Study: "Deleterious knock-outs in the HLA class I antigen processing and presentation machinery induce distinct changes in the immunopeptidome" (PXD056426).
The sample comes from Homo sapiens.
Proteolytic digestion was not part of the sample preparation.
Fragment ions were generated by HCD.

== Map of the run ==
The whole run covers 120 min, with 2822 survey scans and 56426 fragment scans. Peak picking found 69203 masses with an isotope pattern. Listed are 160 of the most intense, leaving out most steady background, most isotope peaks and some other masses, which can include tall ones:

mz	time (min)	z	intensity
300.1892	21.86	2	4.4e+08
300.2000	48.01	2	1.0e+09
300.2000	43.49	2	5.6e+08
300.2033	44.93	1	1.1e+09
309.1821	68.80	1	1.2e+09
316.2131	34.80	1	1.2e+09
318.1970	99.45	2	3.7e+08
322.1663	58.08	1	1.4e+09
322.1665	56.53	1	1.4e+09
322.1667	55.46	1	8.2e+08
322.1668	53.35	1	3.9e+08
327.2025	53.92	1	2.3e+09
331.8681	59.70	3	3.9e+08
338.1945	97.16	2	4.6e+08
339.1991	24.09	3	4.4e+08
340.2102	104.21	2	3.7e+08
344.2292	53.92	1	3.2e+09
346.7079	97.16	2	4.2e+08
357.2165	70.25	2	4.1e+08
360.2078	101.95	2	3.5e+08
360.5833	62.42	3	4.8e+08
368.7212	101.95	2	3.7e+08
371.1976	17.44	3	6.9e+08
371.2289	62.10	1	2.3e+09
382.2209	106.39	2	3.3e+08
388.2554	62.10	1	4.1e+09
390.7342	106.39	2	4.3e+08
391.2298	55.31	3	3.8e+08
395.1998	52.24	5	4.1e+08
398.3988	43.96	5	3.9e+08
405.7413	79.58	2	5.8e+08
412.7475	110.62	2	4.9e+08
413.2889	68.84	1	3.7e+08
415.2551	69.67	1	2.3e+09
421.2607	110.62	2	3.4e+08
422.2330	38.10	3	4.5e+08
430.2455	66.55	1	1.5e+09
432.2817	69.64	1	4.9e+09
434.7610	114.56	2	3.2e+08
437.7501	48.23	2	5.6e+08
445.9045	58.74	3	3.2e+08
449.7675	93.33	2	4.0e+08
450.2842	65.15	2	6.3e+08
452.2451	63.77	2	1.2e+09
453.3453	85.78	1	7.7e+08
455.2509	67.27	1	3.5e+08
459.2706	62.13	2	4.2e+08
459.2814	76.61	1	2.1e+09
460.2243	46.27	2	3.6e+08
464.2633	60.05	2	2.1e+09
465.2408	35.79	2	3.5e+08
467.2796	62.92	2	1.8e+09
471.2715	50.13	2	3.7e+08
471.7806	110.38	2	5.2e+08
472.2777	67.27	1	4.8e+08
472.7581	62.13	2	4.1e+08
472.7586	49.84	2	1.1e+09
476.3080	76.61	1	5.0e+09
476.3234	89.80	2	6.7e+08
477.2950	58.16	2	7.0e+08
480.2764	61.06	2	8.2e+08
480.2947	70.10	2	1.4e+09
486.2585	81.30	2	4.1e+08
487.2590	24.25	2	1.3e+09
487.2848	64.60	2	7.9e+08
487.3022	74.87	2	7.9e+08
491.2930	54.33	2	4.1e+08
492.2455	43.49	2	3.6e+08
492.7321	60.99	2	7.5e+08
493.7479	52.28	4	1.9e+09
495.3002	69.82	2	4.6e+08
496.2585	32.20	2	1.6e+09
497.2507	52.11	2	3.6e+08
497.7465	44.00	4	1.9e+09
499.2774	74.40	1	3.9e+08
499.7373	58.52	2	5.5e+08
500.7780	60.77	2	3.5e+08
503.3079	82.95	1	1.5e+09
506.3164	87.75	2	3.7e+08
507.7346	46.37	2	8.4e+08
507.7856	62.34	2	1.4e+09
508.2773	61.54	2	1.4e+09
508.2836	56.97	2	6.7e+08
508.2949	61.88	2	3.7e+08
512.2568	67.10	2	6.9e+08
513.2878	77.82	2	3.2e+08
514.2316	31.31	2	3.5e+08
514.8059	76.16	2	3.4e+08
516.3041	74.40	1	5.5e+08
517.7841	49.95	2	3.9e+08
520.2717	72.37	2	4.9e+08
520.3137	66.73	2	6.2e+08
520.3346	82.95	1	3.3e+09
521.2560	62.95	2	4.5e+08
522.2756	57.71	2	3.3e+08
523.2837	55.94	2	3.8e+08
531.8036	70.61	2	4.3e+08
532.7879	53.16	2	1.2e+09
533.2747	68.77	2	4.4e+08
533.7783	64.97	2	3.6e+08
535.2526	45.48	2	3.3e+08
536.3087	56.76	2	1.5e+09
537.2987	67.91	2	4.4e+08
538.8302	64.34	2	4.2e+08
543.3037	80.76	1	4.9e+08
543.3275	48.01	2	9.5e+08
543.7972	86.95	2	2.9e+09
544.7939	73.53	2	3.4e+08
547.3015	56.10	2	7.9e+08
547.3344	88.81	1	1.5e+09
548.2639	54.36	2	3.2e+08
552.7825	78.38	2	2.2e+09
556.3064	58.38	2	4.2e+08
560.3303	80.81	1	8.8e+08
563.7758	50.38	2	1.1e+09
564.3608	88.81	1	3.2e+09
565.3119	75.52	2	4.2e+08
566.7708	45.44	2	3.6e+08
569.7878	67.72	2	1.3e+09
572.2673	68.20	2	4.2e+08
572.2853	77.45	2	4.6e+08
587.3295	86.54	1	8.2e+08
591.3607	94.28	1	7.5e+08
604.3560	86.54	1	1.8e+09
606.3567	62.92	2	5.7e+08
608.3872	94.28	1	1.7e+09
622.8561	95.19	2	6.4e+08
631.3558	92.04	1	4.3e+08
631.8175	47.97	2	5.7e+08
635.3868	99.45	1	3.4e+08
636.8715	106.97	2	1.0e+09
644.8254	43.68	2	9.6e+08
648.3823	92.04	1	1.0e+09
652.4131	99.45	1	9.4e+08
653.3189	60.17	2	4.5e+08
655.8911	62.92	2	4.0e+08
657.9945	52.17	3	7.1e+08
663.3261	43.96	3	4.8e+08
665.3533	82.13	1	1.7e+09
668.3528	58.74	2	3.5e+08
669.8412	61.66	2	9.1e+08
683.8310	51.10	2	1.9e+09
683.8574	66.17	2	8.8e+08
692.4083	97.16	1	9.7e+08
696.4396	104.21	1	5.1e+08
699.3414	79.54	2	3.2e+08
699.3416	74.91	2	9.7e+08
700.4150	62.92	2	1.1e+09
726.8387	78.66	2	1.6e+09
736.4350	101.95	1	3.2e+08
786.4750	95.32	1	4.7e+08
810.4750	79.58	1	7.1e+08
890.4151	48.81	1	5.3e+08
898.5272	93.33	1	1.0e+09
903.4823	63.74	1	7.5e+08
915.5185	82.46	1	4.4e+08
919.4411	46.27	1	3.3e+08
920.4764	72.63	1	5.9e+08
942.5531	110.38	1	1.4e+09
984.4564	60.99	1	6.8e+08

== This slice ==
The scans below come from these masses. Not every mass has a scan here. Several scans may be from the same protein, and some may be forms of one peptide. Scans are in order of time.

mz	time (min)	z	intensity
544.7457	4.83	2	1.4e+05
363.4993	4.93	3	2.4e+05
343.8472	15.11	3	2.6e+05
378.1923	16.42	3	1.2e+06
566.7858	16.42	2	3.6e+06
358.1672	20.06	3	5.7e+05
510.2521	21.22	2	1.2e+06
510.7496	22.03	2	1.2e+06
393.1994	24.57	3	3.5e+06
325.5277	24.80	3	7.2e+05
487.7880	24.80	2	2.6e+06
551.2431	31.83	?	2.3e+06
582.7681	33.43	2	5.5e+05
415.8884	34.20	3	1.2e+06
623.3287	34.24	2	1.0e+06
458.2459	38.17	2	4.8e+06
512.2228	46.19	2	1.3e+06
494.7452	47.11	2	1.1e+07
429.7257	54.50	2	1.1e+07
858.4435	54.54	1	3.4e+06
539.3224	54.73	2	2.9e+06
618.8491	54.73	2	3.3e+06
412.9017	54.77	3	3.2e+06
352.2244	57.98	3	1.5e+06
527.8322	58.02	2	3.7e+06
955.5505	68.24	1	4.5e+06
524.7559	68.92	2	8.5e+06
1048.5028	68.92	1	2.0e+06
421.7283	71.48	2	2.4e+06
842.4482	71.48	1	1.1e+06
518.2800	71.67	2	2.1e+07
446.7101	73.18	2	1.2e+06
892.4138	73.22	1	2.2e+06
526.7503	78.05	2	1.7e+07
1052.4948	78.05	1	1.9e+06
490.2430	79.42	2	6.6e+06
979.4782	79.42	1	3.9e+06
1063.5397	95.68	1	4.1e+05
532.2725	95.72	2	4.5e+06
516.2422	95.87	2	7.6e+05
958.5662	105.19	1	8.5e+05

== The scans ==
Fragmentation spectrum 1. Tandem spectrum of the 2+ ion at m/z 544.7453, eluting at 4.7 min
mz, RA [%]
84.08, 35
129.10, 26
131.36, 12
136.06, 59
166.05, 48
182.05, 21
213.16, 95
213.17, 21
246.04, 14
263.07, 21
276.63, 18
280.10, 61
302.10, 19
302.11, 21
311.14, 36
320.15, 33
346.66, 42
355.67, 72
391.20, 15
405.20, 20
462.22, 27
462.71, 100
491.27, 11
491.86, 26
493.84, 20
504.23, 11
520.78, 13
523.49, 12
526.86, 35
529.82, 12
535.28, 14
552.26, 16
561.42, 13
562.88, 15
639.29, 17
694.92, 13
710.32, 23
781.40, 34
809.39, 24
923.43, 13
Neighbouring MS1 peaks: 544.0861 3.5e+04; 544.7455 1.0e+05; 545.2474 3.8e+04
First choice: REEHSAVNM[Oxidation] (confident, 99%)
Annotation: b6++ = 355.67 | y2+ = 280.10 | y1+ = 166.05 | b6-H2O++ = 346.66 | b5-H2O++ = 311.14 | a7+ = 781.40 | b5++ = 320.15 | b8++ = 462.22 | b7+ = 809.39 | b6+ = 710.32 | y2-NH3+ = 263.07 | b7++ = 405.20 | b4++ = 276.63 | b5+ = 639.29 | b4+ = 552.26 | b8+ = 923.43

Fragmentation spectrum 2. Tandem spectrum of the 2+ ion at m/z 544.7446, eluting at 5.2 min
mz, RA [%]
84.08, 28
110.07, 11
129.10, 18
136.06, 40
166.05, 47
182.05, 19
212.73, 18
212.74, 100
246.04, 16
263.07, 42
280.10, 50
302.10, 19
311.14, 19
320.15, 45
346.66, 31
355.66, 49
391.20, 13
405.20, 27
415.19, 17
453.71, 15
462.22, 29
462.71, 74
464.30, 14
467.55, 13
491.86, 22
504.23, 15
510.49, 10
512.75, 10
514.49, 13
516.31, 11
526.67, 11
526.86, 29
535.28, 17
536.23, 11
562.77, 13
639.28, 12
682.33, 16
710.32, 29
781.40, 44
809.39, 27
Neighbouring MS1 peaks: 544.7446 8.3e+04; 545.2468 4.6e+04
The same precursor as scan 1 and at about the same time. The peaks in common include that scan's b5++, b6+, b6++, b7+, b7++, b8++, y1+ and y2+.
First choice: REEHSAVNM[Oxidation] (confident, 99%)
Annotation: y2+ = 280.10 | b6++ = 355.66 | y1+ = 166.05 | b5++ = 320.15 | a7+ = 781.40 | y2-NH3+ = 263.07 | b6-H2O++ = 346.66 | b6+ = 710.32 | b8++ = 462.22 | b7++ = 405.20 | b7+ = 809.39 | b5-H2O++ = 311.14 | b3+ = 415.19 | a6+ = 682.33 | b8-NH3++ = 453.71 | b5+ = 639.28 | prec-NH3++ = 536.23 | imm(H) = 110.07 | prec-CH4SO++ = 512.75

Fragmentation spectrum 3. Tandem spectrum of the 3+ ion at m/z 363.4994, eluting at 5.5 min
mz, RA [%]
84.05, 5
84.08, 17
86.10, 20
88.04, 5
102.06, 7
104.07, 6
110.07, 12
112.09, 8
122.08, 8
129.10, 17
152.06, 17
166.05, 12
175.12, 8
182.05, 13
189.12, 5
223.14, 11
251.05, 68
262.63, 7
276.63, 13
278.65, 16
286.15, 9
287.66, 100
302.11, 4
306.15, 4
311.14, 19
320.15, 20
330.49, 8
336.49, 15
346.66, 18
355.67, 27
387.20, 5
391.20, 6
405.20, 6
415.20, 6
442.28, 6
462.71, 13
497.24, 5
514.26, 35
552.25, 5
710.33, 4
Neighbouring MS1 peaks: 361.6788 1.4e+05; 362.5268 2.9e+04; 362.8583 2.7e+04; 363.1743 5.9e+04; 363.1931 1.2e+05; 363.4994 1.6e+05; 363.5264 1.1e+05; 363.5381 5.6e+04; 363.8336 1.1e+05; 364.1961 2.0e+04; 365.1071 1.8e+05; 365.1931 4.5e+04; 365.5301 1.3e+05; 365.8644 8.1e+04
The same neutral mass as scan 1, at another charge. The peaks in common include scan 1's b4+, b4++, b5++, b6+, b6++, b7++ and y1+.
First choice: REEHSAVNM[Oxidation] (confident, 99%)
Annotation: b6++ = 355.67 | b5++ = 320.15 | b5-H2O++ = 311.14 | b6-H2O++ = 346.66 | b4++ = 276.63 | y1+ = 166.05 | imm(H) = 110.07 | b2+ = 286.15 | imm(R-NH3) = 112.09 | imm(E) = 102.06 | b7++ = 405.20 | b3+ = 415.20 | a3+ = 387.20 | b4+ = 552.25 | imm(E-H2O) = 84.05 | b6+ = 710.33

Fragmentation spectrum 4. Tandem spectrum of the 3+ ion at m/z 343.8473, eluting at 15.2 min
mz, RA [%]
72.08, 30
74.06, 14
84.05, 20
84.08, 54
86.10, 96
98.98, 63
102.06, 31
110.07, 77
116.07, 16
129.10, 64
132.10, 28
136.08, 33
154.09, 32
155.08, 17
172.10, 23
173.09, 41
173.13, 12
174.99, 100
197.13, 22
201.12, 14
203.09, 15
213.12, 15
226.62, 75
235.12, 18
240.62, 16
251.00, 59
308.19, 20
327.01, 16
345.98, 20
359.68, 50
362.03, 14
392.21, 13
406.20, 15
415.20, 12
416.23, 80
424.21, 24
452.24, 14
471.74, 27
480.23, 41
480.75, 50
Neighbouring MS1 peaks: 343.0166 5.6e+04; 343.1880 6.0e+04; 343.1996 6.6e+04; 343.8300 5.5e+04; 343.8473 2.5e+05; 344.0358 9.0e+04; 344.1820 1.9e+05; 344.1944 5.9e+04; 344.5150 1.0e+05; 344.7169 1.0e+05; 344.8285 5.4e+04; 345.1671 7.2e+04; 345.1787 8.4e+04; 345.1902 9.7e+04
First choice: REGHPPHSL (fairly confident, 90%)
Annotation: imm(L/I) = 86.10 | imm(H) = 110.07 | b4+ = 480.23 | imm(E) = 102.06 | y1+ = 132.10 | imm(E-H2O) = 84.05 | b4++ = 240.62 | b7++ = 406.20 | a4+ = 452.24 | y2-H2O+ = 201.12

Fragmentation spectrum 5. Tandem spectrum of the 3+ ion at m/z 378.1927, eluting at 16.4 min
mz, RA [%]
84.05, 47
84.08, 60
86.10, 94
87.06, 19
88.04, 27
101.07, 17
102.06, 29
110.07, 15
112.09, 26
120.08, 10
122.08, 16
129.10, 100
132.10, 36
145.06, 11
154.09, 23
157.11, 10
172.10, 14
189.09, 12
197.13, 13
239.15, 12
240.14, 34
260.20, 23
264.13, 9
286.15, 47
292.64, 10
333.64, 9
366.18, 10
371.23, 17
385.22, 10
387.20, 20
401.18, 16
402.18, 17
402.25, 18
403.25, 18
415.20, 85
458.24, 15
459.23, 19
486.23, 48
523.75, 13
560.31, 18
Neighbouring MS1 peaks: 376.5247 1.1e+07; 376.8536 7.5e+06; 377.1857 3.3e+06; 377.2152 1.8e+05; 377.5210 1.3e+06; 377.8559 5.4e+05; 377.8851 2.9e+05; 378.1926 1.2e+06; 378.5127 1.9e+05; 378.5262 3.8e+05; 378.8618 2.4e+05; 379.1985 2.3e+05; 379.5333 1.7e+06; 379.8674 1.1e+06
First choice: REEASGDQKL (confident, 99%)
Annotation: imm(L/I) = 86.10 | b3+ = 415.20 | imm(K-NH3) = 84.08 | b4+ = 486.23 | b2+ = 286.15 | imm(E-H2O) = 84.05 | y1+ = 132.10 | imm(E) = 102.06 | imm(D) = 88.04 | imm(R-NH3) = 112.09 | y2+ = 260.20 | a3+ = 387.20 | y5+ = 560.31 | imm(Q) = 101.07 | y3-NH3+ = 371.23 | a4+ = 458.24

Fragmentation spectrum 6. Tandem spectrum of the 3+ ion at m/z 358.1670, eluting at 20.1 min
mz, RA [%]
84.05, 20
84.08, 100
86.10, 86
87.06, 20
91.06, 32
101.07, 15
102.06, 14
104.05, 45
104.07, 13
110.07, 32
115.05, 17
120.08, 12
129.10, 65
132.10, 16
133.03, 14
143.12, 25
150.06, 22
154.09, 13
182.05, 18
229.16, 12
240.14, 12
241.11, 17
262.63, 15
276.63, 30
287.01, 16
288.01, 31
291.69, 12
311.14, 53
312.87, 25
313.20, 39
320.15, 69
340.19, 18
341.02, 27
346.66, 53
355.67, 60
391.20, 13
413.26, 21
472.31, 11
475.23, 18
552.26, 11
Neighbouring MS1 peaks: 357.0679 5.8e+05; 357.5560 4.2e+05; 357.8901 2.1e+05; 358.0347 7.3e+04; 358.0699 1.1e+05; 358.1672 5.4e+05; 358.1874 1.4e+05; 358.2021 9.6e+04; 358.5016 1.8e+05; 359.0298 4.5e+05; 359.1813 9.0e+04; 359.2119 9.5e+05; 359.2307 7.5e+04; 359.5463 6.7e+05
Relative to scan 2, the neutral mass is about 16.00 Da lighter. Recurring here: that scan's b5++ and b6++. Shifted by that mass: that scan's y1+ to 150.06.
First choice: REEHSAVNM (confident, 98%)
Annotation: b5++ = 320.15 | b6++ = 355.67 | b5-H2O++ = 311.14 | b6-H2O++ = 346.66 | imm(M) = 104.05 | imm(H) = 110.07 | b4++ = 276.63 | y1+ = 150.06 | imm(E-H2O) = 84.05 | imm(N) = 87.06 | imm(E) = 102.06 | b4+ = 552.26

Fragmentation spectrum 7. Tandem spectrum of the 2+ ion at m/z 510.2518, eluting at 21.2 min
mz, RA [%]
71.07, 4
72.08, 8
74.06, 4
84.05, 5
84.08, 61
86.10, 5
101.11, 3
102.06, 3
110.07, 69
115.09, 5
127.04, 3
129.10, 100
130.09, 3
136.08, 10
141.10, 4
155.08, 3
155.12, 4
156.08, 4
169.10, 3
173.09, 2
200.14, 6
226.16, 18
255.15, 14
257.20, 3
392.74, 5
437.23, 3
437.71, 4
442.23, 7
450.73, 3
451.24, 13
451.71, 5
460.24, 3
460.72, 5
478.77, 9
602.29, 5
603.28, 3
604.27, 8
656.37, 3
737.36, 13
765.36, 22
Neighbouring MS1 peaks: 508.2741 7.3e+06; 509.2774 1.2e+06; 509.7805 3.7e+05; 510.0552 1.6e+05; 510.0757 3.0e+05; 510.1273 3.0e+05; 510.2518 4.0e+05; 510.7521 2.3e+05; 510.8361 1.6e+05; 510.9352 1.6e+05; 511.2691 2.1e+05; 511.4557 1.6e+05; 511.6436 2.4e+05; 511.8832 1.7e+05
First choice: RETGGTYHV (fairly confident, 90%)
Annotation: imm(H) = 110.07 | b7+ = 765.36 | y2+ = 255.15 | a7+ = 737.36 | imm(Y) = 136.08 | imm(V) = 72.08 | imm(E-H2O) = 84.05 | b6+ = 602.29 | b8++ = 451.71 | imm(T) = 74.06 | imm(E) = 102.06

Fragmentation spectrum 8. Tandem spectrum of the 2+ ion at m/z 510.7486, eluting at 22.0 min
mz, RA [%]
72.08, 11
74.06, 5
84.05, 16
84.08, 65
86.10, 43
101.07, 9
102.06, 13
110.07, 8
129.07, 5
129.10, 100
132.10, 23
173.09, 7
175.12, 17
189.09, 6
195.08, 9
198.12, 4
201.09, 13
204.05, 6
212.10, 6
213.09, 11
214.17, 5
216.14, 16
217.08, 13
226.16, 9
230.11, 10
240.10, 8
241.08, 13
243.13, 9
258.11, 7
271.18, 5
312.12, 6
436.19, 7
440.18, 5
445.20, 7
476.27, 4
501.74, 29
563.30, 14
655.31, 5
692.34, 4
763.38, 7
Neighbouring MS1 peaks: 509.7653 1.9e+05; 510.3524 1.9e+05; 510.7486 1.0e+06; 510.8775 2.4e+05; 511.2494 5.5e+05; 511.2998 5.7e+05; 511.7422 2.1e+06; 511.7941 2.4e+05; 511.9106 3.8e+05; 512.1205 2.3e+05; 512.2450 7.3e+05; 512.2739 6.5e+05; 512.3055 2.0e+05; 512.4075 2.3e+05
First choice: QEAESKSEL (confident, 99%)
Annotation: imm(K-NH3) = 84.08 | imm(L/I) = 86.10 | prec-H2O++ = 501.74 | y1+ = 132.10 | imm(E-H2O) = 84.05 | y5+ = 563.30 | imm(E) = 102.06 | b2-NH3+ = 241.08 | a2+ = 230.11 | y2-H2O+ = 243.13 | a1+ = 101.07 | b2-H2O+ = 240.10 | b8-H2O++ = 436.19 | b2+ = 258.11 | y7+ = 763.38 | b8++ = 445.20 | b3-NH3+ = 312.12 | b4-H2O+ = 440.18 | b6-H2O+ = 655.31 | y4+ = 476.27 | y6+ = 692.34

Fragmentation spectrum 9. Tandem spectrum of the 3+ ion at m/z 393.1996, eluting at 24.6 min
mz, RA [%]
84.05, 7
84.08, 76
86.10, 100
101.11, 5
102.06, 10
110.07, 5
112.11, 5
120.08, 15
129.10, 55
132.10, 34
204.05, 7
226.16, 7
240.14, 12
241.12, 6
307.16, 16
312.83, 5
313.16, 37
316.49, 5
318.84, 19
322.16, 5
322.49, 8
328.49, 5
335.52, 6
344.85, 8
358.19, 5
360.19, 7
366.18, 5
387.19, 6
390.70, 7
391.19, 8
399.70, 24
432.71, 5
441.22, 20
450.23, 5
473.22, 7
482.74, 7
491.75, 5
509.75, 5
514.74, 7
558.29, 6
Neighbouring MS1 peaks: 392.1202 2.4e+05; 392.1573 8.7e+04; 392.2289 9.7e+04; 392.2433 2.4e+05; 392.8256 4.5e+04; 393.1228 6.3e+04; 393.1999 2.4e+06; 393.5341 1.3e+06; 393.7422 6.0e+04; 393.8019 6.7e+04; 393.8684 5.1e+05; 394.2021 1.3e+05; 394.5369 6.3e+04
First choice: KEEGPKEM[Oxidation]TL (fairly confident, 90%)
Annotation: imm(L/I) = 86.10 | imm(K-NH3) = 84.08 | y1+ = 132.10 | b7++ = 399.70 | b2-H2O+ = 240.14 | imm(E) = 102.06 | b7-NH3++ = 391.19 | imm(E-H2O) = 84.05 | b9-H2O++ = 514.74 | b7-H2O++ = 390.70 | b8++ = 473.22 | b2-NH3+ = 241.12 | b3+ = 387.19 | a1+ = 101.11

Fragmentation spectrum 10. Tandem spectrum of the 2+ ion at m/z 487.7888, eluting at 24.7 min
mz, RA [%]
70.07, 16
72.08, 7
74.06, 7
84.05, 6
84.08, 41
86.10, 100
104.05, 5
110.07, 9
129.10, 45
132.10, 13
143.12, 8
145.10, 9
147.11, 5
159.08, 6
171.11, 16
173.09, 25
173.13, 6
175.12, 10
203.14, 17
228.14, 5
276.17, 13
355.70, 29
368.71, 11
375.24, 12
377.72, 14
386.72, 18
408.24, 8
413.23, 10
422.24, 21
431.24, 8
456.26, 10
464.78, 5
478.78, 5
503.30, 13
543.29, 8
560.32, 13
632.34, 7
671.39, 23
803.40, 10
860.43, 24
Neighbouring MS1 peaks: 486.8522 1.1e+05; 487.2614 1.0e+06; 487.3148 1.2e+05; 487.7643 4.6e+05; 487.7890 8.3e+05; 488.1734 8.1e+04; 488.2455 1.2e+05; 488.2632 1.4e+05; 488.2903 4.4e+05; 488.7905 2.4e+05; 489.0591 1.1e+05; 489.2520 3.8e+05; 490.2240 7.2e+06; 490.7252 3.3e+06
First choice: REAVSKTAL (confident, 99%)
Annotation: imm(L/I) = 86.10 | imm(K-NH3) = 84.08 | int TA = 173.09 | b6+ = 671.39 | b8++ = 422.24 | b7++ = 386.72 | y2+ = 203.14 | int AV = 171.11 | b7-H2O++ = 377.72 | y1+ = 132.10 | b8-H2O++ = 413.23 | b4+ = 456.26 | int TA-CO = 145.10 | int AV-CO = 143.12 | b5+ = 543.29 | imm(V) = 72.08 | imm(T) = 74.06 | imm(E-H2O) = 84.05 | prec-H2O++ = 478.78

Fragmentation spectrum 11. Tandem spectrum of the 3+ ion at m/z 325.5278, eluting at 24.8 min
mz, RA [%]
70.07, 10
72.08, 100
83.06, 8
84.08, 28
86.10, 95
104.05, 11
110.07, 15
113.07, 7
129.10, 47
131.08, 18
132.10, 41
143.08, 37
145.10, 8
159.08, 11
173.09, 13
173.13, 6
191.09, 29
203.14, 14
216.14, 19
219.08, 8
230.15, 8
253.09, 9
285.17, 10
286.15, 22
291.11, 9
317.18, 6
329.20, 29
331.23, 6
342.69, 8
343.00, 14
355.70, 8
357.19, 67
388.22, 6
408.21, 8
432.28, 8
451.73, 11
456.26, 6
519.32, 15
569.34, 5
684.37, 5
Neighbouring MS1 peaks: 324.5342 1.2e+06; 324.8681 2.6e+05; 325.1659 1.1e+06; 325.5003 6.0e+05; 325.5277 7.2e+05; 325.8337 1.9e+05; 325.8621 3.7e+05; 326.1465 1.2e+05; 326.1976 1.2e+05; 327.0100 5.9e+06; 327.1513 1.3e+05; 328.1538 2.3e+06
Same neutral mass as scan 10, in a different charge state and at about the same time. Recurring here: scan 10's b4+, y1+ and y2+.
First choice: REAVSKTAL (confident, 99%)
Annotation: imm(V) = 72.08 | imm(L/I) = 86.10 | b3+ = 357.19 | y1+ = 132.10 | a3+ = 329.20 | imm(K-NH3) = 84.08 | b2+ = 286.15 | int SK = 216.14 | y5+ = 519.32 | y2+ = 203.14 | int TA = 173.09 | y4+ = 432.28 | int KT = 230.15 | int TA-CO = 145.10 | int SKT = 317.18 | int SKTA = 388.22 | b4+ = 456.26

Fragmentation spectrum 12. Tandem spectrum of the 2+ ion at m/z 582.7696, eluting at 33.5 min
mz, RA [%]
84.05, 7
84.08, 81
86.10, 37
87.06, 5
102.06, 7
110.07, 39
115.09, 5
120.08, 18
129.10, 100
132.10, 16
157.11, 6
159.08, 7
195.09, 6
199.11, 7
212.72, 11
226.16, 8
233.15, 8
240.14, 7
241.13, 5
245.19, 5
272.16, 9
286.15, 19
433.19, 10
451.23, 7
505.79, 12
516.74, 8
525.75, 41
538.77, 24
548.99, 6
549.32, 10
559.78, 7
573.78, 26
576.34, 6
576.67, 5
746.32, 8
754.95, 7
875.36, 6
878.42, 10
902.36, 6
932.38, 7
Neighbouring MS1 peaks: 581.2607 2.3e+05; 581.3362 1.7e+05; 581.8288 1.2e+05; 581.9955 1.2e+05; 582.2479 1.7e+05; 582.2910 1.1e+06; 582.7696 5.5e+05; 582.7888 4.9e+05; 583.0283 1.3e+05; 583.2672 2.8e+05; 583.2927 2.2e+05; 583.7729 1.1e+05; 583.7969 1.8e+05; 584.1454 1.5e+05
First choice: REM[Oxidation]PSEEGTL (confident, 99%)
Annotation: imm(L/I) = 86.10 | b2+ = 286.15 | y1+ = 132.10 | b3+ = 433.19 | y3-H2O+ = 272.16 | b6+ = 746.32 | y2+ = 233.15 | imm(E-H2O) = 84.05 | imm(E) = 102.06 | b8+ = 932.38 | b7+ = 875.36

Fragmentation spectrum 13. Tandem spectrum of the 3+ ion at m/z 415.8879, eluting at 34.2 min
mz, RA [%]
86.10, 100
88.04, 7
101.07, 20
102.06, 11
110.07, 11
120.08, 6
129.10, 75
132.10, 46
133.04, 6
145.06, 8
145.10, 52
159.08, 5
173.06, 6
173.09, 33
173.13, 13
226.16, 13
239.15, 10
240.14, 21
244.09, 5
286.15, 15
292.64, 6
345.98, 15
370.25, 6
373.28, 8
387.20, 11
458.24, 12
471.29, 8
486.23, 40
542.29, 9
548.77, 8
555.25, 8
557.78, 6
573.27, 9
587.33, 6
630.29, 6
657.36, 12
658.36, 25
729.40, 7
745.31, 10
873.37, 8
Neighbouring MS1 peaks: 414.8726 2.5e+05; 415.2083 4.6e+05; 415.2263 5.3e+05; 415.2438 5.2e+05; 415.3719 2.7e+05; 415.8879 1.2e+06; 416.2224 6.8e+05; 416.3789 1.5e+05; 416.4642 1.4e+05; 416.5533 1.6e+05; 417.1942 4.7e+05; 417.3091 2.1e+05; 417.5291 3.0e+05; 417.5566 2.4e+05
Relative to scan 5, this peptide measures about 113.09 Da heavier. Recurring here: that scan's b2+, b4+ and y1+. Moved by the same mass: scan 5's y2+ to 373.28 (y3+ here).
First choice: REEASGDQKLL (confident, 99%)
Annotation: imm(L/I) = 86.10 | y1+ = 132.10 | b4+ = 486.23 | imm(Q) = 101.07 | b2+ = 286.15 | a4+ = 458.24 | a3+ = 387.20 | imm(E) = 102.06 | b7+ = 745.31 | b5+ = 573.27 | b5-H2O+ = 555.25 | int SG = 145.06 | y3+ = 373.28 | b8+ = 873.37 | b10-H2O++ = 548.77 | imm(D) = 88.04 | b6+ = 630.29 | b10++ = 557.78 | int GD = 173.06 | int QKL = 370.25 | int AS = 159.08 | int DQ = 244.09

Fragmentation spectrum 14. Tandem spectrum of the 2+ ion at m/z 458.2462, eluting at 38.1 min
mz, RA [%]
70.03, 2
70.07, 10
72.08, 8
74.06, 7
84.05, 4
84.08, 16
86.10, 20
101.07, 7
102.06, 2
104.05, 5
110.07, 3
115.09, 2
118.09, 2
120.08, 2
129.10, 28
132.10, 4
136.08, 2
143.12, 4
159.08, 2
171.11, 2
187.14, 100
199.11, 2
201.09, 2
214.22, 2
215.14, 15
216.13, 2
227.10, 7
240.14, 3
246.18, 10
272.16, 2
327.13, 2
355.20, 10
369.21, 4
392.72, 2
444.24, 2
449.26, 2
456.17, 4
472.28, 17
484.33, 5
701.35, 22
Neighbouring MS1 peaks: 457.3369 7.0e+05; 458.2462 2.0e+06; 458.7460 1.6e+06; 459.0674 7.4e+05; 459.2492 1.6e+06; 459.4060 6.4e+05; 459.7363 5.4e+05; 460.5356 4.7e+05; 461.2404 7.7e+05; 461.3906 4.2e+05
First choice: TLGGDPEKV (confident, 99%)
Annotation: a2+ = 187.14 | y7+ = 701.35 | imm(L/I) = 86.10 | y4+ = 472.28 | imm(K-NH3) = 84.08 | b2+ = 215.14 | imm(P) = 70.07 | y2+ = 246.18 | int PEK = 355.20 | imm(V) = 72.08 | int PE = 227.10 | a1+ = 74.06 | int LG-CO = 143.12 | imm(E-H2O) = 84.05 | imm(E) = 102.06 | int GGDP = 327.13 | int LG = 171.11 | y1+ = 118.09 | int PE-CO = 199.11 | b3+ = 272.16

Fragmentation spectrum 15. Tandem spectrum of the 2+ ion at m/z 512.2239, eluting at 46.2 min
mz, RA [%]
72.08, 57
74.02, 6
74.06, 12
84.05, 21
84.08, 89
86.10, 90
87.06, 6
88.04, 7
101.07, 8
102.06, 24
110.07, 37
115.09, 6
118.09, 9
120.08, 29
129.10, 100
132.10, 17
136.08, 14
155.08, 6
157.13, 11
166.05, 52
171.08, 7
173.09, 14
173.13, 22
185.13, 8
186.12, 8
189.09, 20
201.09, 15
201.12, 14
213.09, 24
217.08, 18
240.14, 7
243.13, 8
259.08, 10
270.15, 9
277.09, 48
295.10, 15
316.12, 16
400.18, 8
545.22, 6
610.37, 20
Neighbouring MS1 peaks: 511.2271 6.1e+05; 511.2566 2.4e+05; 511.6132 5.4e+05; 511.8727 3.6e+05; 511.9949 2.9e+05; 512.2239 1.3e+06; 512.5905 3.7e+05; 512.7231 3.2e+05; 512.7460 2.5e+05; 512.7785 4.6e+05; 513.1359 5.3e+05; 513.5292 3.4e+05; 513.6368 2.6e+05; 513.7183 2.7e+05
First choice: SEDNVAIEM[Oxidation] (confident, 99%)
Annotation: imm(L/I) = 86.10 | imm(V) = 72.08 | y1+ = 166.05 | y2-H2O+ = 277.09 | imm(E) = 102.06 | imm(E-H2O) = 84.05 | a2+ = 189.09 | b2+ = 217.08 | y2+ = 295.10 | int DNVA = 400.18 | imm(D) = 88.04 | imm(N) = 87.06 | b5+ = 545.22

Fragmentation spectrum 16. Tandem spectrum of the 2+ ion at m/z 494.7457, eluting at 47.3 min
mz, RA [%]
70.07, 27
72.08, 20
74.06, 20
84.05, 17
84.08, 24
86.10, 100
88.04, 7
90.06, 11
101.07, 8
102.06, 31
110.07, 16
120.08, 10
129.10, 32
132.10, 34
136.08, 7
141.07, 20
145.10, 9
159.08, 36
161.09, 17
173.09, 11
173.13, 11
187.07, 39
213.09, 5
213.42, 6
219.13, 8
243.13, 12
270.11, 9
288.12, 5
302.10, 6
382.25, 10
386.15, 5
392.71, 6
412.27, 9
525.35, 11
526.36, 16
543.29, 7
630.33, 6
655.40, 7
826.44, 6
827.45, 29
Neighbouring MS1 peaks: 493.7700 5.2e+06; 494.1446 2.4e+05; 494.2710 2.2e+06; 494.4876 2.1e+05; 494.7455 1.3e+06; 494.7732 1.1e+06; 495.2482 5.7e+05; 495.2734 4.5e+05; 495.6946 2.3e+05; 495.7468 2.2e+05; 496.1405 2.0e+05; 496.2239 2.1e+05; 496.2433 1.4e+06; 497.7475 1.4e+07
First choice: GETATM[Oxidation]HIL (confident, 99%)
Annotation: imm(L/I) = 86.10 | b2+ = 187.07 | a2+ = 159.08 | y1+ = 132.10 | imm(E) = 102.06 | imm(T) = 74.06 | imm(E-H2O) = 84.05 | imm(H) = 110.07 | y3+ = 382.25 | b3-H2O+ = 270.11 | y7-H2O++ = 392.71 | y5+ = 630.33 | b3+ = 288.12 | int TM[Oxidation]H = 386.15

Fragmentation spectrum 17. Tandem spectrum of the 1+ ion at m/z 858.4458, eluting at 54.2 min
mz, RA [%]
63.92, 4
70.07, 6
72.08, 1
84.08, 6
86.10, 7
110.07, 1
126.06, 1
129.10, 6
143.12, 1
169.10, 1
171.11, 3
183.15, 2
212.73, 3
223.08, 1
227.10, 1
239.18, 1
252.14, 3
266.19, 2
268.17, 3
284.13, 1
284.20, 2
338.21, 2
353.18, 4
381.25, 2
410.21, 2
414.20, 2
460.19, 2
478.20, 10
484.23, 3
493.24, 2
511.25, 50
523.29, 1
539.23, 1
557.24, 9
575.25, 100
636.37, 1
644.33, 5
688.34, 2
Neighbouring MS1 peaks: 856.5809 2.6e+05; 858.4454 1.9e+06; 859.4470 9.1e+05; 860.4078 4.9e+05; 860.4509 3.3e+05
First choice: AVIPPGTGM[Oxidation] (confident, 98%)
Annotation: y6+ = 575.25 | y6-CH4SO+ = 511.25 | y5+ = 478.20 | y6-H2O+ = 557.24 | imm(L/I) = 86.10 | imm(P) = 70.07 | int PPGT = 353.18 | int PPG = 252.14 | b2+ = 171.11 | y5-CH4SO+ = 414.20 | y7+ = 688.34 | b3+ = 284.20 | b4+ = 381.25 | int PPGTG = 410.21 | y5-H2O+ = 460.19 | b7+ = 636.37 | a2+ = 143.12 | y2+ = 223.08 | imm(V) = 72.08

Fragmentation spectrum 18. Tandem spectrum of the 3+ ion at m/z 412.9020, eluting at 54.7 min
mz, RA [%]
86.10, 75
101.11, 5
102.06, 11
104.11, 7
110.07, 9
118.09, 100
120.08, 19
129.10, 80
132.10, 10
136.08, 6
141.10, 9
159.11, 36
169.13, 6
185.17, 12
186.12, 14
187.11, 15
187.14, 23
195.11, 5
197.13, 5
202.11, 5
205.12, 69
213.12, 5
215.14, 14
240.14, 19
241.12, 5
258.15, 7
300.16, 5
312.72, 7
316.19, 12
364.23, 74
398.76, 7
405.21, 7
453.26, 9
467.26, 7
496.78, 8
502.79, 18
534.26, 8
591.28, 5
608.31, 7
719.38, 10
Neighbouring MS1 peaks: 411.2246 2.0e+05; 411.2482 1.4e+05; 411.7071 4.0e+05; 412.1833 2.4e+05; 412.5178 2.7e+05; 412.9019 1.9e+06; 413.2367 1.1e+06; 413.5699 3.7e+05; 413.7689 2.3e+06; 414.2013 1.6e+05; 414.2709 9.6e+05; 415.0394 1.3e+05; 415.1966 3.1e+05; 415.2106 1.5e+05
First choice: KEFEGKTLVSV (confident, 99%)
Annotation: y1+ = 118.09 | imm(L/I) = 86.10 | y2+ = 205.12 | int TL-CO = 187.14 | imm(F) = 120.08 | b2-H2O+ = 240.14 | y2-H2O+ = 187.11 | int TL = 215.14 | int GK = 186.12 | imm(E) = 102.06 | b6+ = 719.38 | b4+ = 534.26 | b2+ = 258.15 | b3+ = 405.21 | b8++ = 467.26 | a1+ = 101.11 | b2-NH3+ = 241.12 | b5+ = 591.28 | int TL-H2O = 197.13

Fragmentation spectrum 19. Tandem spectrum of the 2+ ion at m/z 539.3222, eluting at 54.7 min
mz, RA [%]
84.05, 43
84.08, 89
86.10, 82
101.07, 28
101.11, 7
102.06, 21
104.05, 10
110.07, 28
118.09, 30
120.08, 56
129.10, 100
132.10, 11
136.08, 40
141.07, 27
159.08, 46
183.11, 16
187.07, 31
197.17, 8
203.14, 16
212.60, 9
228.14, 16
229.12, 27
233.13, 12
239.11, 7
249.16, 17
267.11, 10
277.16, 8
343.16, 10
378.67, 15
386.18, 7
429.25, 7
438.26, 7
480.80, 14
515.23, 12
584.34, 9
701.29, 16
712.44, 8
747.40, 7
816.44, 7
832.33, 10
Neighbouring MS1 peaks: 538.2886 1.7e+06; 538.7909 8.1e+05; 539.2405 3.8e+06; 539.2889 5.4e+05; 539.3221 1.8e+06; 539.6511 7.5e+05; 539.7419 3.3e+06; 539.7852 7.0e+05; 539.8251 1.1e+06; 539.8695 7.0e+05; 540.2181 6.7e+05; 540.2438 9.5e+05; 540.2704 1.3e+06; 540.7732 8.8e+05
First choice: unassigned

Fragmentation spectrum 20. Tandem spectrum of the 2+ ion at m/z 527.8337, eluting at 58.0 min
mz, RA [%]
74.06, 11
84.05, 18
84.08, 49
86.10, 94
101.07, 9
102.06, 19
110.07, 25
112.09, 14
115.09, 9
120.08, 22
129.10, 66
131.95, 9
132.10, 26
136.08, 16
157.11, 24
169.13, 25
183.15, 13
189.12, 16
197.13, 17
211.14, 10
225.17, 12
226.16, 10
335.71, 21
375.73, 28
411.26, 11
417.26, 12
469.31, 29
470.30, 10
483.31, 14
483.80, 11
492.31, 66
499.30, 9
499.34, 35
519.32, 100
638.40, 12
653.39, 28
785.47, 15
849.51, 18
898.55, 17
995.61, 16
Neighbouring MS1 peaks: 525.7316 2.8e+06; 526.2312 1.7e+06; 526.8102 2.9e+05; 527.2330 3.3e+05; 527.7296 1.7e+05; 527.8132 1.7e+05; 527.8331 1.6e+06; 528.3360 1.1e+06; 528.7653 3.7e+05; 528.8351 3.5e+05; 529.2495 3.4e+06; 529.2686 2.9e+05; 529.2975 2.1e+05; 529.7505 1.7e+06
First choice: RLFPRPVVA (confident, 99%)
Annotation: prec-NH3++ = 519.32 | imm(L/I) = 86.10 | b6-NH3++ = 375.73 | b5-NH3+ = 653.39 | int PV-CO = 169.13 | imm(F) = 120.08 | b5++ = 335.71 | b7-NH3+ = 849.51 | y8+ = 898.55 | int PV = 197.13 | y2+ = 189.12 | y7+ = 785.47 | b8++ = 483.31 | imm(R-NH3) = 112.09 | b3+ = 417.26 | y6+ = 638.40

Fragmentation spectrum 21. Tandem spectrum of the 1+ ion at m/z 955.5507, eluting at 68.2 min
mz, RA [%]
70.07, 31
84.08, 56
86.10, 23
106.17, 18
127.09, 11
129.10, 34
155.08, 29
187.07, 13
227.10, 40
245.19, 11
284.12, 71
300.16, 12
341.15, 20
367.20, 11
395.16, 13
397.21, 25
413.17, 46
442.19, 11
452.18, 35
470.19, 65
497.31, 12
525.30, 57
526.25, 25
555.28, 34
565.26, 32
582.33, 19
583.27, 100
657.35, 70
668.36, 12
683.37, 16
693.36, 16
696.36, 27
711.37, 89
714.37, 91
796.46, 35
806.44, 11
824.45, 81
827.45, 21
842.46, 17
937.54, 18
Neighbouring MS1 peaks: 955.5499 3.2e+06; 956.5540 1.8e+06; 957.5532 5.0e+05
First choice: KLGPEGELL (leaning, 65%); EGPEGLKLI (doubtful, 35%)
Annotation for the leading candidate: y7+ = 714.37 | b7+ = 711.37 | b8+ = 824.45 | int GPE = 284.12 | y6+ = 657.35 | b5+ = 525.30 | imm(K-NH3) = 84.08 | int PEGE = 413.17 | int PE = 227.10 | a8+ = 796.46 | imm(P) = 70.07 | int GP = 155.08 | y7-H2O+ = 696.36 | int LGPE = 397.21 | int PEGEL = 526.25 | imm(L/I) = 86.10 | y8+ = 827.45 | int GPEG = 341.15 | b6+ = 582.33 | prec-H2O+ = 937.54 | a7+ = 683.37 | b7-H2O+ = 693.36 | int EG = 187.07 | a5+ = 497.31 | int GEL = 300.16 | b8-H2O+ = 806.44 | y2+ = 245.19 | int GP-CO = 127.09

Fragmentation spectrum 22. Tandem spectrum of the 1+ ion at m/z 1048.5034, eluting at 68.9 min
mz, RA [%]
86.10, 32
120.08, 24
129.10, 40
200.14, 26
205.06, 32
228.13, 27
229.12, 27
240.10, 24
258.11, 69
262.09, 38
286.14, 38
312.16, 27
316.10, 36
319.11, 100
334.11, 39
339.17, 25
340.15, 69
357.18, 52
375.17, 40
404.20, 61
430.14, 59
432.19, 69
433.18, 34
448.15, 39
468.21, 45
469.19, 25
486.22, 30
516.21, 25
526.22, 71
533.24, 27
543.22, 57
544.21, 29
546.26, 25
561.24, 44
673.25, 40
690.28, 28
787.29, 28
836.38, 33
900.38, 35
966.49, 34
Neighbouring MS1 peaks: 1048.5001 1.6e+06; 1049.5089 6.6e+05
First choice: QEVEGM[Oxidation]NIL (confident, 99%)
Annotation: int GM[Oxidation]N = 319.11 | b5-NH3+ = 526.22 | b2+ = 258.11 | int GM[Oxidation]NI = 432.19 | b3+ = 357.18 | b4-H2O+ = 468.21 | b6-NH3+ = 673.25 | int M[Oxidation]NI = 375.17 | int EGM[Oxidation] = 334.11 | int EGM[Oxidation]N = 448.15 | int VEG = 286.14 | int EGM[Oxidation]-H2O = 316.10 | b8-NH3+ = 900.38 | int VEGM[Oxidation] = 433.18 | imm(L/I) = 86.10 | b4+ = 486.22 | b6+ = 690.28 | b7-NH3+ = 787.29 | y5-NH3+ = 546.26 | b4-NH3+ = 469.19

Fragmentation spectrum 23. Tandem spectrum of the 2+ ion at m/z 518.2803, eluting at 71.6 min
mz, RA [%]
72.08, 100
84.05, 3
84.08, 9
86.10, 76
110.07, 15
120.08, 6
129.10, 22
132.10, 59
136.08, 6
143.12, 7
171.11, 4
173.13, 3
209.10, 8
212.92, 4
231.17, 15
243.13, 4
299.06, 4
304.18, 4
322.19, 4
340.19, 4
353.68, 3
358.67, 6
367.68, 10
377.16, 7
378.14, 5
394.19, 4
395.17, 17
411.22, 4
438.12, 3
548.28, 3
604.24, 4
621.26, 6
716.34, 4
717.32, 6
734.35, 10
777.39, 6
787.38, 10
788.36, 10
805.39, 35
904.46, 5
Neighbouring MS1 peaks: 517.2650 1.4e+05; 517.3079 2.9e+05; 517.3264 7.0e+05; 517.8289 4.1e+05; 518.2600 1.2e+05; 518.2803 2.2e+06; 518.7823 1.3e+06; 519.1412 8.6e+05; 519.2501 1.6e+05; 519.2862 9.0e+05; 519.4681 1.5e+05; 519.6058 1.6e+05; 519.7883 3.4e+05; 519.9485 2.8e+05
First choice: QEHPELAVL (confident, 99%)
Annotation: imm(V) = 72.08 | imm(L/I) = 86.10 | y1+ = 132.10 | b7+ = 805.39 | b3+ = 395.17 | imm(H) = 110.07 | y2+ = 231.17 | b6+ = 734.35 | b7-NH3+ = 788.36 | b6++ = 367.68 | b7-H2O+ = 787.38 | b3-H2O+ = 377.16 | int AV-CO = 143.12 | b6-H2O++ = 358.67 | b6-NH3+ = 717.32 | b5+ = 621.26 | a7+ = 777.39 | b8+ = 904.46 | b3-NH3+ = 378.14 | int PEL = 340.19 | int AV = 171.11 | int PELA = 411.22 | b5-NH3+ = 604.24 | b7-H2O++ = 394.19 | b6-H2O+ = 716.34 | int EL = 243.13 | imm(E-H2O) = 84.05

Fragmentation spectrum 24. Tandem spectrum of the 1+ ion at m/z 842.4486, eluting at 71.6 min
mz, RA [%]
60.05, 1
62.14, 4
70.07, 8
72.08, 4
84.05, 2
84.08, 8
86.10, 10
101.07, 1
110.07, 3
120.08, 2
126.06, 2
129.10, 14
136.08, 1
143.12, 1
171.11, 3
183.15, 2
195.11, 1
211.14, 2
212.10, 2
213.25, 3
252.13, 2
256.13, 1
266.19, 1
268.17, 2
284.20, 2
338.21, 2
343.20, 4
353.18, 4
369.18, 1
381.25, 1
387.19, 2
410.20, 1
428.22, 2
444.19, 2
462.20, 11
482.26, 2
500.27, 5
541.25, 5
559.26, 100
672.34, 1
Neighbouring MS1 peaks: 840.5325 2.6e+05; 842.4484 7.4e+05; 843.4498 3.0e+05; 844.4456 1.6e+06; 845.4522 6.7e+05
Against scan 17, the neutral mass is about 16.00 Da lighter. Shared peaks include scan 17's b2+, b3+ and b4+. Moved by the same mass: scan 17's y5+ to 462.20, y6+ to 559.26, y7+ to 672.34.
First choice: AVIPPGTGM (fairly confident, 90%)
Annotation: y6+ = 559.26 | y5+ = 462.20 | imm(L/I) = 86.10 | imm(P) = 70.07 | y6-H2O+ = 541.25 | imm(V) = 72.08 | int PPGT = 353.18 | b2+ = 171.11 | b3+ = 284.20 | int IP = 211.14 | y5-H2O+ = 444.19 | int PPG = 252.13 | int IP-CO = 183.15 | int PP = 195.11 | int PPGTG = 410.20 | b4+ = 381.25 | y7+ = 672.34 | int PGT = 256.13 | a2+ = 143.12

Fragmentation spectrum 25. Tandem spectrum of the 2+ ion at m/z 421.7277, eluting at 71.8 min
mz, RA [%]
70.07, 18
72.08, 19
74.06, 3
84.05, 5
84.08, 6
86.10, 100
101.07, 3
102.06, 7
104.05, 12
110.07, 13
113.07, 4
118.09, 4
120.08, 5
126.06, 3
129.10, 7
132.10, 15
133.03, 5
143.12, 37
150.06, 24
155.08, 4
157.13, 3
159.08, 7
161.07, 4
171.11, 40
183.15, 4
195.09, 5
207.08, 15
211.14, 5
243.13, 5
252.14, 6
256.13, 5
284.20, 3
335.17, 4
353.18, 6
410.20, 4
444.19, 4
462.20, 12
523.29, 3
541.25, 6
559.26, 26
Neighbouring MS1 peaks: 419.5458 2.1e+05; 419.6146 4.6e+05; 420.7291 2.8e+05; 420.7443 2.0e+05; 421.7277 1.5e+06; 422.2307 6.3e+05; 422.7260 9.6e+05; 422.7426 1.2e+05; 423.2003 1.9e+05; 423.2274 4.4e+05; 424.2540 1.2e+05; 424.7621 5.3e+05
The same neutral mass as scan 24, at another charge and at about the same time. The peaks in common include scan 24's b2+, b3+, y5+ and y6+.
First choice: AVIPPGTGM (confident, 99%)
Annotation: imm(L/I) = 86.10 | b2+ = 171.11 | a2+ = 143.12 | y6+ = 559.26 | y1+ = 150.06 | imm(V) = 72.08 | imm(P) = 70.07 | y2+ = 207.08 | y5+ = 462.20 | imm(M) = 104.05 | int GT = 159.08 | int PPGT = 353.18 | y6-H2O+ = 541.25 | int PPG = 252.14 | int PGT = 256.13 | int IP = 211.14 | int PG = 155.08 | int IP-CO = 183.15 | y5-H2O+ = 444.19 | int PPGTG = 410.20 | b3+ = 284.20 | imm(T) = 74.06

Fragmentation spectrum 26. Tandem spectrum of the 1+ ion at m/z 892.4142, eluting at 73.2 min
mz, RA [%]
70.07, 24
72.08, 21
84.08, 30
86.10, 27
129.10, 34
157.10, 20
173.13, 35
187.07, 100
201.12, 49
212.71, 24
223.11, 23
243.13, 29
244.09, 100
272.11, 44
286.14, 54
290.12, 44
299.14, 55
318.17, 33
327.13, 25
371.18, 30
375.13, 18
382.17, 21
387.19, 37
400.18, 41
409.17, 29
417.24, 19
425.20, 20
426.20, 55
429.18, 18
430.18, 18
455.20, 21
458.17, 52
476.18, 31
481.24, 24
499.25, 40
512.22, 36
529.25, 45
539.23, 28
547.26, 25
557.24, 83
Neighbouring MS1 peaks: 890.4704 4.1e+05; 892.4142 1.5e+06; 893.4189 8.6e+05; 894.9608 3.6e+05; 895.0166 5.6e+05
First choice: GEGMTVGEL (confident, 99%)
Annotation: b2+ = 187.07 | b3+ = 244.09 | b6-H2O+ = 557.24 | int VGE = 286.14 | b5-H2O+ = 458.17 | int GMT-H2O = 272.11 | int GMT = 290.12 | int TVGE = 387.19 | y3+ = 318.17 | b5+ = 476.18 | y2-H2O+ = 243.13 | imm(L/I) = 86.10 | imm(V) = 72.08 | y4+ = 417.24 | b4+ = 375.13

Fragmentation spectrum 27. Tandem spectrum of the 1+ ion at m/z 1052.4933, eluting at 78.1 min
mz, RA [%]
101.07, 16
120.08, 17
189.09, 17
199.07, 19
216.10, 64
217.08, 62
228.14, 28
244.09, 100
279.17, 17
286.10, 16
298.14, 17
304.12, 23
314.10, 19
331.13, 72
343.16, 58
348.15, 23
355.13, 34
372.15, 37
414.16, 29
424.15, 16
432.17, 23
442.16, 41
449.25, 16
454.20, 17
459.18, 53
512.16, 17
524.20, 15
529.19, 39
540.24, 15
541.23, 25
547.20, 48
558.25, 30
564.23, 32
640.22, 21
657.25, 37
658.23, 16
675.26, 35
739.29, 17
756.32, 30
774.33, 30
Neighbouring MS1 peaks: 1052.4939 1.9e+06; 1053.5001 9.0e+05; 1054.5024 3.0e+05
First choice: SESQDQVFL (confident, 99%)
Annotation: int SQD = 331.13 | b2+ = 217.08 | int DQV = 343.16 | int SQDQ = 459.18 | b5+ = 547.20 | b5-H2O+ = 529.19 | int QDQ = 372.15 | b6-H2O+ = 657.25 | b6+ = 675.26 | b7+ = 774.33 | b7-H2O+ = 756.32 | b4-H2O+ = 414.16 | b4+ = 432.17 | b3+ = 304.12 | y2+ = 279.17 | imm(F) = 120.08 | a2+ = 189.09 | imm(Q) = 101.07 | b6-NH3+ = 658.23

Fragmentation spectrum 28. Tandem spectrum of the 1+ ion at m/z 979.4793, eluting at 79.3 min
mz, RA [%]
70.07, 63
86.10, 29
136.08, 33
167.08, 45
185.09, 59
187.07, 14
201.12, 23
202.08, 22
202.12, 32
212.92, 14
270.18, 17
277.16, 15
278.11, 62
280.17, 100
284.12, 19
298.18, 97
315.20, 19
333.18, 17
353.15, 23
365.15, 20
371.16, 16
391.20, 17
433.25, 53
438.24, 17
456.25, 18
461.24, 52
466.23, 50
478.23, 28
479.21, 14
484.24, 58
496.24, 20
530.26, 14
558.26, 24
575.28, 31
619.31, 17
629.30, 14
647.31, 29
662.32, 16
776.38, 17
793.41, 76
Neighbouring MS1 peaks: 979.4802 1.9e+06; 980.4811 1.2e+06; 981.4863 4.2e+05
First choice: GEPSLYNSL (confident, 99%)
Annotation: int PSL-H2O = 280.17 | int PSL = 298.18 | y7+ = 793.41 | imm(P) = 70.07 | int YN = 278.11 | int PS = 185.09 | b5+ = 484.24 | int PSLY = 461.24 | b5-H2O+ = 466.23 | int PS-H2O = 167.08 | imm(Y) = 136.08 | int PSLYN = 575.28 | imm(L/I) = 86.10 | b6+ = 647.31 | y4-H2O+ = 478.23 | y2-H2O+ = 201.12 | b4-H2O+ = 353.15 | int NS = 202.08 | y4+ = 496.24 | int YNS = 365.15 | b3+ = 284.12 | a5+ = 456.25 | int LYN = 391.20 | y7-NH3+ = 776.38 | y3+ = 333.18 | a6+ = 619.31 | b4+ = 371.16 | int PSLYNS = 662.32 | int LY = 277.16 | y4-NH3+ = 479.21 | b2+ = 187.07 | b6-H2O+ = 629.30

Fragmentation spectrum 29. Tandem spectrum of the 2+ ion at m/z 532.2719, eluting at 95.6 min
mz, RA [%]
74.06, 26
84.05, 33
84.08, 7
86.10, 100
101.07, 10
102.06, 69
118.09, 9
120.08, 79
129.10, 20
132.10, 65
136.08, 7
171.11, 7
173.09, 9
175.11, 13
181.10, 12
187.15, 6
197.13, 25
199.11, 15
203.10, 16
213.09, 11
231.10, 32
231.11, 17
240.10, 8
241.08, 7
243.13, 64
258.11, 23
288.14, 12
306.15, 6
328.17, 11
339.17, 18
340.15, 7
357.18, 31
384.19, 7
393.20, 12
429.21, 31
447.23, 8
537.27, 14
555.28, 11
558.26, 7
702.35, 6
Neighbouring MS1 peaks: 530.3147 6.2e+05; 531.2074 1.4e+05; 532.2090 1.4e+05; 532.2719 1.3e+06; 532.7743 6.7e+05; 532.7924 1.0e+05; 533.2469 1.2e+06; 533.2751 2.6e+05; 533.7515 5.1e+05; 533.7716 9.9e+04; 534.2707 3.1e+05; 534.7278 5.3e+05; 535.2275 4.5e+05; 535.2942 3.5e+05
First choice: QEVPTFTEL (confident, 99%)
Annotation: imm(L/I) = 86.10 | imm(F) = 120.08 | imm(E) = 102.06 | y1+ = 132.10 | y2-H2O+ = 243.13 | imm(E-H2O) = 84.05 | int TE = 231.10 | b3+ = 357.18 | imm(T) = 74.06 | int VP = 197.13 | b2+ = 258.11 | b3-H2O+ = 339.17 | int TE-CO = 203.10 | int PT = 199.11 | b5-H2O+ = 537.27 | int PT-H2O = 181.10 | int TE-H2O = 213.09 | b5+ = 555.28 | a1+ = 101.07 | b2-H2O+ = 240.10 | int PTFT = 447.23 | b2-NH3+ = 241.08 | b3-NH3+ = 340.15 | int PT-CO = 171.11 | b6+ = 702.35

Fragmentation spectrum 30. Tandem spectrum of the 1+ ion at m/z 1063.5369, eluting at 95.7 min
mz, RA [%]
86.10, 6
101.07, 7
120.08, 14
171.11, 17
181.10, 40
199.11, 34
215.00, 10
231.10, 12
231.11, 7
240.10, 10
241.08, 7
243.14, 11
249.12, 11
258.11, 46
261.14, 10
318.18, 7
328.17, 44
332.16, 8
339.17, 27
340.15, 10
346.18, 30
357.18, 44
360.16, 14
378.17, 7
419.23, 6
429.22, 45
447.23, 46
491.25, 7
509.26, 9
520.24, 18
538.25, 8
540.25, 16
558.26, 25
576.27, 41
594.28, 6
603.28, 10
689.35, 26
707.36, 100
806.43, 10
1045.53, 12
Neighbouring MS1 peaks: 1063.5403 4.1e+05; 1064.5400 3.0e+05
First choice: QEVPTFTEL (confident, 98%)
Annotation: y6+ = 707.36 | b2+ = 258.11 | int PTFT = 447.23 | b3+ = 357.18 | int PTF-H2O = 328.17 | int PTFTE = 576.27 | int PTF = 346.18 | y6-H2O+ = 689.35 | imm(F) = 120.08 | int FTE-H2O = 360.16 | prec-H2O+ = 1045.53 | y2-H2O+ = 243.14 | y7+ = 806.43 | y2+ = 261.14 | y4+ = 509.26 | b5-NH3+ = 538.25 | a1+ = 101.07 | int FTE = 378.17 | y4-H2O+ = 491.25 | imm(L/I) = 86.10

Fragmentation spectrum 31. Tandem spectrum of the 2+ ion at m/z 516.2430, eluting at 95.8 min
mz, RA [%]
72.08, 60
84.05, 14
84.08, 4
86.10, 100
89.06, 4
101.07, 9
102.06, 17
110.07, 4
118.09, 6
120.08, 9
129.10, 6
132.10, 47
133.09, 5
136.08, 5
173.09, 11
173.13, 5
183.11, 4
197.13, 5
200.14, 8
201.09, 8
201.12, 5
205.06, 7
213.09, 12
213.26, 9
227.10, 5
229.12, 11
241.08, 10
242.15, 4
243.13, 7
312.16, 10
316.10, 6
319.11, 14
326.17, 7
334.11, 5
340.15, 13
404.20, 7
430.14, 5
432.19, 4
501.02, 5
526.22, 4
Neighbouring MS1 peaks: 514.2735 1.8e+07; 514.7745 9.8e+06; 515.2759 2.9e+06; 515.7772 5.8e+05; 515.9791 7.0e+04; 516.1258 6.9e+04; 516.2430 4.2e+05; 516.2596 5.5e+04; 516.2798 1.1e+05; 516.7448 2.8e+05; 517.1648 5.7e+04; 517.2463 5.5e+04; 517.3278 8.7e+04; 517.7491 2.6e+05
First choice: [Gln->pyro-Glu]-QEVEGM[Oxidation]NIL (fairly confident, 95%)
Annotation: imm(L/I) = 86.10 | imm(V) = 72.08 | y1+ = 132.10 | imm(E) = 102.06 | a1+ = 84.05 | int GM[Oxidation]N = 319.11 | b3+ = 340.15 | a2+ = 213.09 | int EV = 229.12 | b2+ = 241.08 | a3+ = 312.16 | imm(Q) = 101.07 | int GM[Oxidation] = 205.06 | int EGM[Oxidation]-H2O = 316.10 | int EGM[Oxidation] = 334.11 | int EV-CO = 201.12 | b5+ = 526.22 | int GM[Oxidation]NI = 432.19

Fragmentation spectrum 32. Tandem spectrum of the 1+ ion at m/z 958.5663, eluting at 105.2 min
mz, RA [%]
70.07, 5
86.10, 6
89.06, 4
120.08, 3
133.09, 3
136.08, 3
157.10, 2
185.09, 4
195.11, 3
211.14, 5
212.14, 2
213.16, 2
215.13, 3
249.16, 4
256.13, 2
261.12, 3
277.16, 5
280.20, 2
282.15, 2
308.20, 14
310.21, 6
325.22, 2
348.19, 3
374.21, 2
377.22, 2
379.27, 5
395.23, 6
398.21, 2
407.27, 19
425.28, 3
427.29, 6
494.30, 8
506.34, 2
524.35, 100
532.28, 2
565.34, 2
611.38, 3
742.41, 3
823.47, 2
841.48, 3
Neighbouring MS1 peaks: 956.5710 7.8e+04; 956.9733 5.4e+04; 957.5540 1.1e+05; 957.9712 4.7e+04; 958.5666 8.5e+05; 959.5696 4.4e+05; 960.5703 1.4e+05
First choice: YLASPPLVV (confident, 99%)
Annotation: y5+ = 524.35 | int PPLV = 407.27 | int PPL = 308.20 | y4+ = 427.29 | int SPPL = 395.23 | imm(L/I) = 86.10 | int PLV = 310.21 | int PL = 211.14 | b2+ = 277.16 | imm(P) = 70.07 | a2+ = 249.16 | int SP = 185.09 | b7+ = 742.41 | b8+ = 841.48 | imm(Y) = 136.08 | b3+ = 348.19 | int PP = 195.11 | y6+ = 611.38 | int SPP = 282.15 | int SP-CO = 157.10 | b8-H2O+ = 823.47 | b5+ = 532.28 | int LV = 213.16 | int ASP = 256.13

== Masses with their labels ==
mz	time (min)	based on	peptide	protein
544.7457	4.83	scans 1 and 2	REEHSAVNM[Oxidation]	POLR1B
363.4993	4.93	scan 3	REEHSAVNM[Oxidation]	POLR1B
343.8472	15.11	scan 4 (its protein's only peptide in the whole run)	REGHPPHSL	PDZD2 (rests on one peptide)
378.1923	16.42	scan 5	REEASGDQKL	REST
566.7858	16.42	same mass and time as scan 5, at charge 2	REEASGDQKL	REST
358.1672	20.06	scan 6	REEHSAVNM	POLR1B
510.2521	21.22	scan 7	RETGGTYHV	GTF2H2C (or a close relative)
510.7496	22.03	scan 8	QEAESKSEL	WDR11
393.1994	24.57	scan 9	KEEGPKEM[Oxidation]TL	SERBP1
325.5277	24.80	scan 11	REAVSKTAL	REST
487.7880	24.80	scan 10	REAVSKTAL	REST
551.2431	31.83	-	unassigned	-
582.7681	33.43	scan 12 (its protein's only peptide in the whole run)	REM[Oxidation]PSEEGTL	TRPM7 (rests on one peptide)
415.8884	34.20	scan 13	REEASGDQKLL	REST
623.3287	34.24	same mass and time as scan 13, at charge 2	REEASGDQKLL	REST
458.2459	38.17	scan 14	TLGGDPEKV	IREB2
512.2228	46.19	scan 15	SEDNVAIEM[Oxidation]	WDR19
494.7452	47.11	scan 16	GETATM[Oxidation]HIL	INTS1
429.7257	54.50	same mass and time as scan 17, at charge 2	AVIPPGTGM[Oxidation]	IREB2
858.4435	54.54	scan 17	AVIPPGTGM[Oxidation]	IREB2
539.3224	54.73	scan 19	unassigned	-
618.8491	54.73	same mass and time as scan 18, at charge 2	KEFEGKTLVSV	HSP90AA1 (or a close relative)
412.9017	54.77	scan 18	KEFEGKTLVSV	HSP90AA1 (or a close relative)
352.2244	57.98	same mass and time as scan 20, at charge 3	RLFPRPVVA	MADD
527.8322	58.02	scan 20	RLFPRPVVA	MADD
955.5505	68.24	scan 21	KLGPEGELL (uncertain)	SLC1A5, if the peptide is right
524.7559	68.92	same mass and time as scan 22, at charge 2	QEVEGM[Oxidation]NIL	SLC1A5
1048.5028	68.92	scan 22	QEVEGM[Oxidation]NIL	SLC1A5
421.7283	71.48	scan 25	AVIPPGTGM	IREB2
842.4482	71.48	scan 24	AVIPPGTGM	IREB2
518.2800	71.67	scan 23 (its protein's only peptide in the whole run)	QEHPELAVL	JMJD6 (rests on one peptide)
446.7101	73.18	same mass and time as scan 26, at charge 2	GEGMTVGEL	MOAP1
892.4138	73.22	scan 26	GEGMTVGEL	MOAP1
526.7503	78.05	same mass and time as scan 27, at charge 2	SESQDQVFL	INTS1
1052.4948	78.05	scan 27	SESQDQVFL	INTS1
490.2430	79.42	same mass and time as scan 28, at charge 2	GEPSLYNSL	GTF2H2C (or a close relative)
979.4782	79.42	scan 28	GEPSLYNSL	GTF2H2C (or a close relative)
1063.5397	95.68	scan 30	QEVPTFTEL	KIN
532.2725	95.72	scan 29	QEVPTFTEL	KIN
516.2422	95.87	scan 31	[Gln->pyro-Glu]-QEVEGM[Oxidation]NIL	SLC1A5
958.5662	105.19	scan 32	YLASPPLVV	IREB2

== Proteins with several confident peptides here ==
- Scans 5, 10, 11 and 13: 3 peptides of RE1-silencing transcription factor (REST, Q13127). These scans cover residues 873-883 and 982-990 of its 1097 residues.
- Scans 7 and 28: 2 peptides of General transcription factor IIH subunit 2-like protein (GTF2H2C, Q6P1K8). These scans cover residues 141-149 and 213-221 of its 395 residues. Each could also come from a close relative.
- Scans 14, 17, 24, 25 and 32: 3 peptides of Iron-responsive element-binding protein 2 (IREB2, P48200). These scans cover residues 108-116, 243-251 and 625-633 of its 963 residues.
- Scans 16 and 27: 2 peptides of Integrator complex subunit 1 (INTS1, Q8N201). These scans cover residues 1144-1152 and 1157-1165 of its 2190 residues.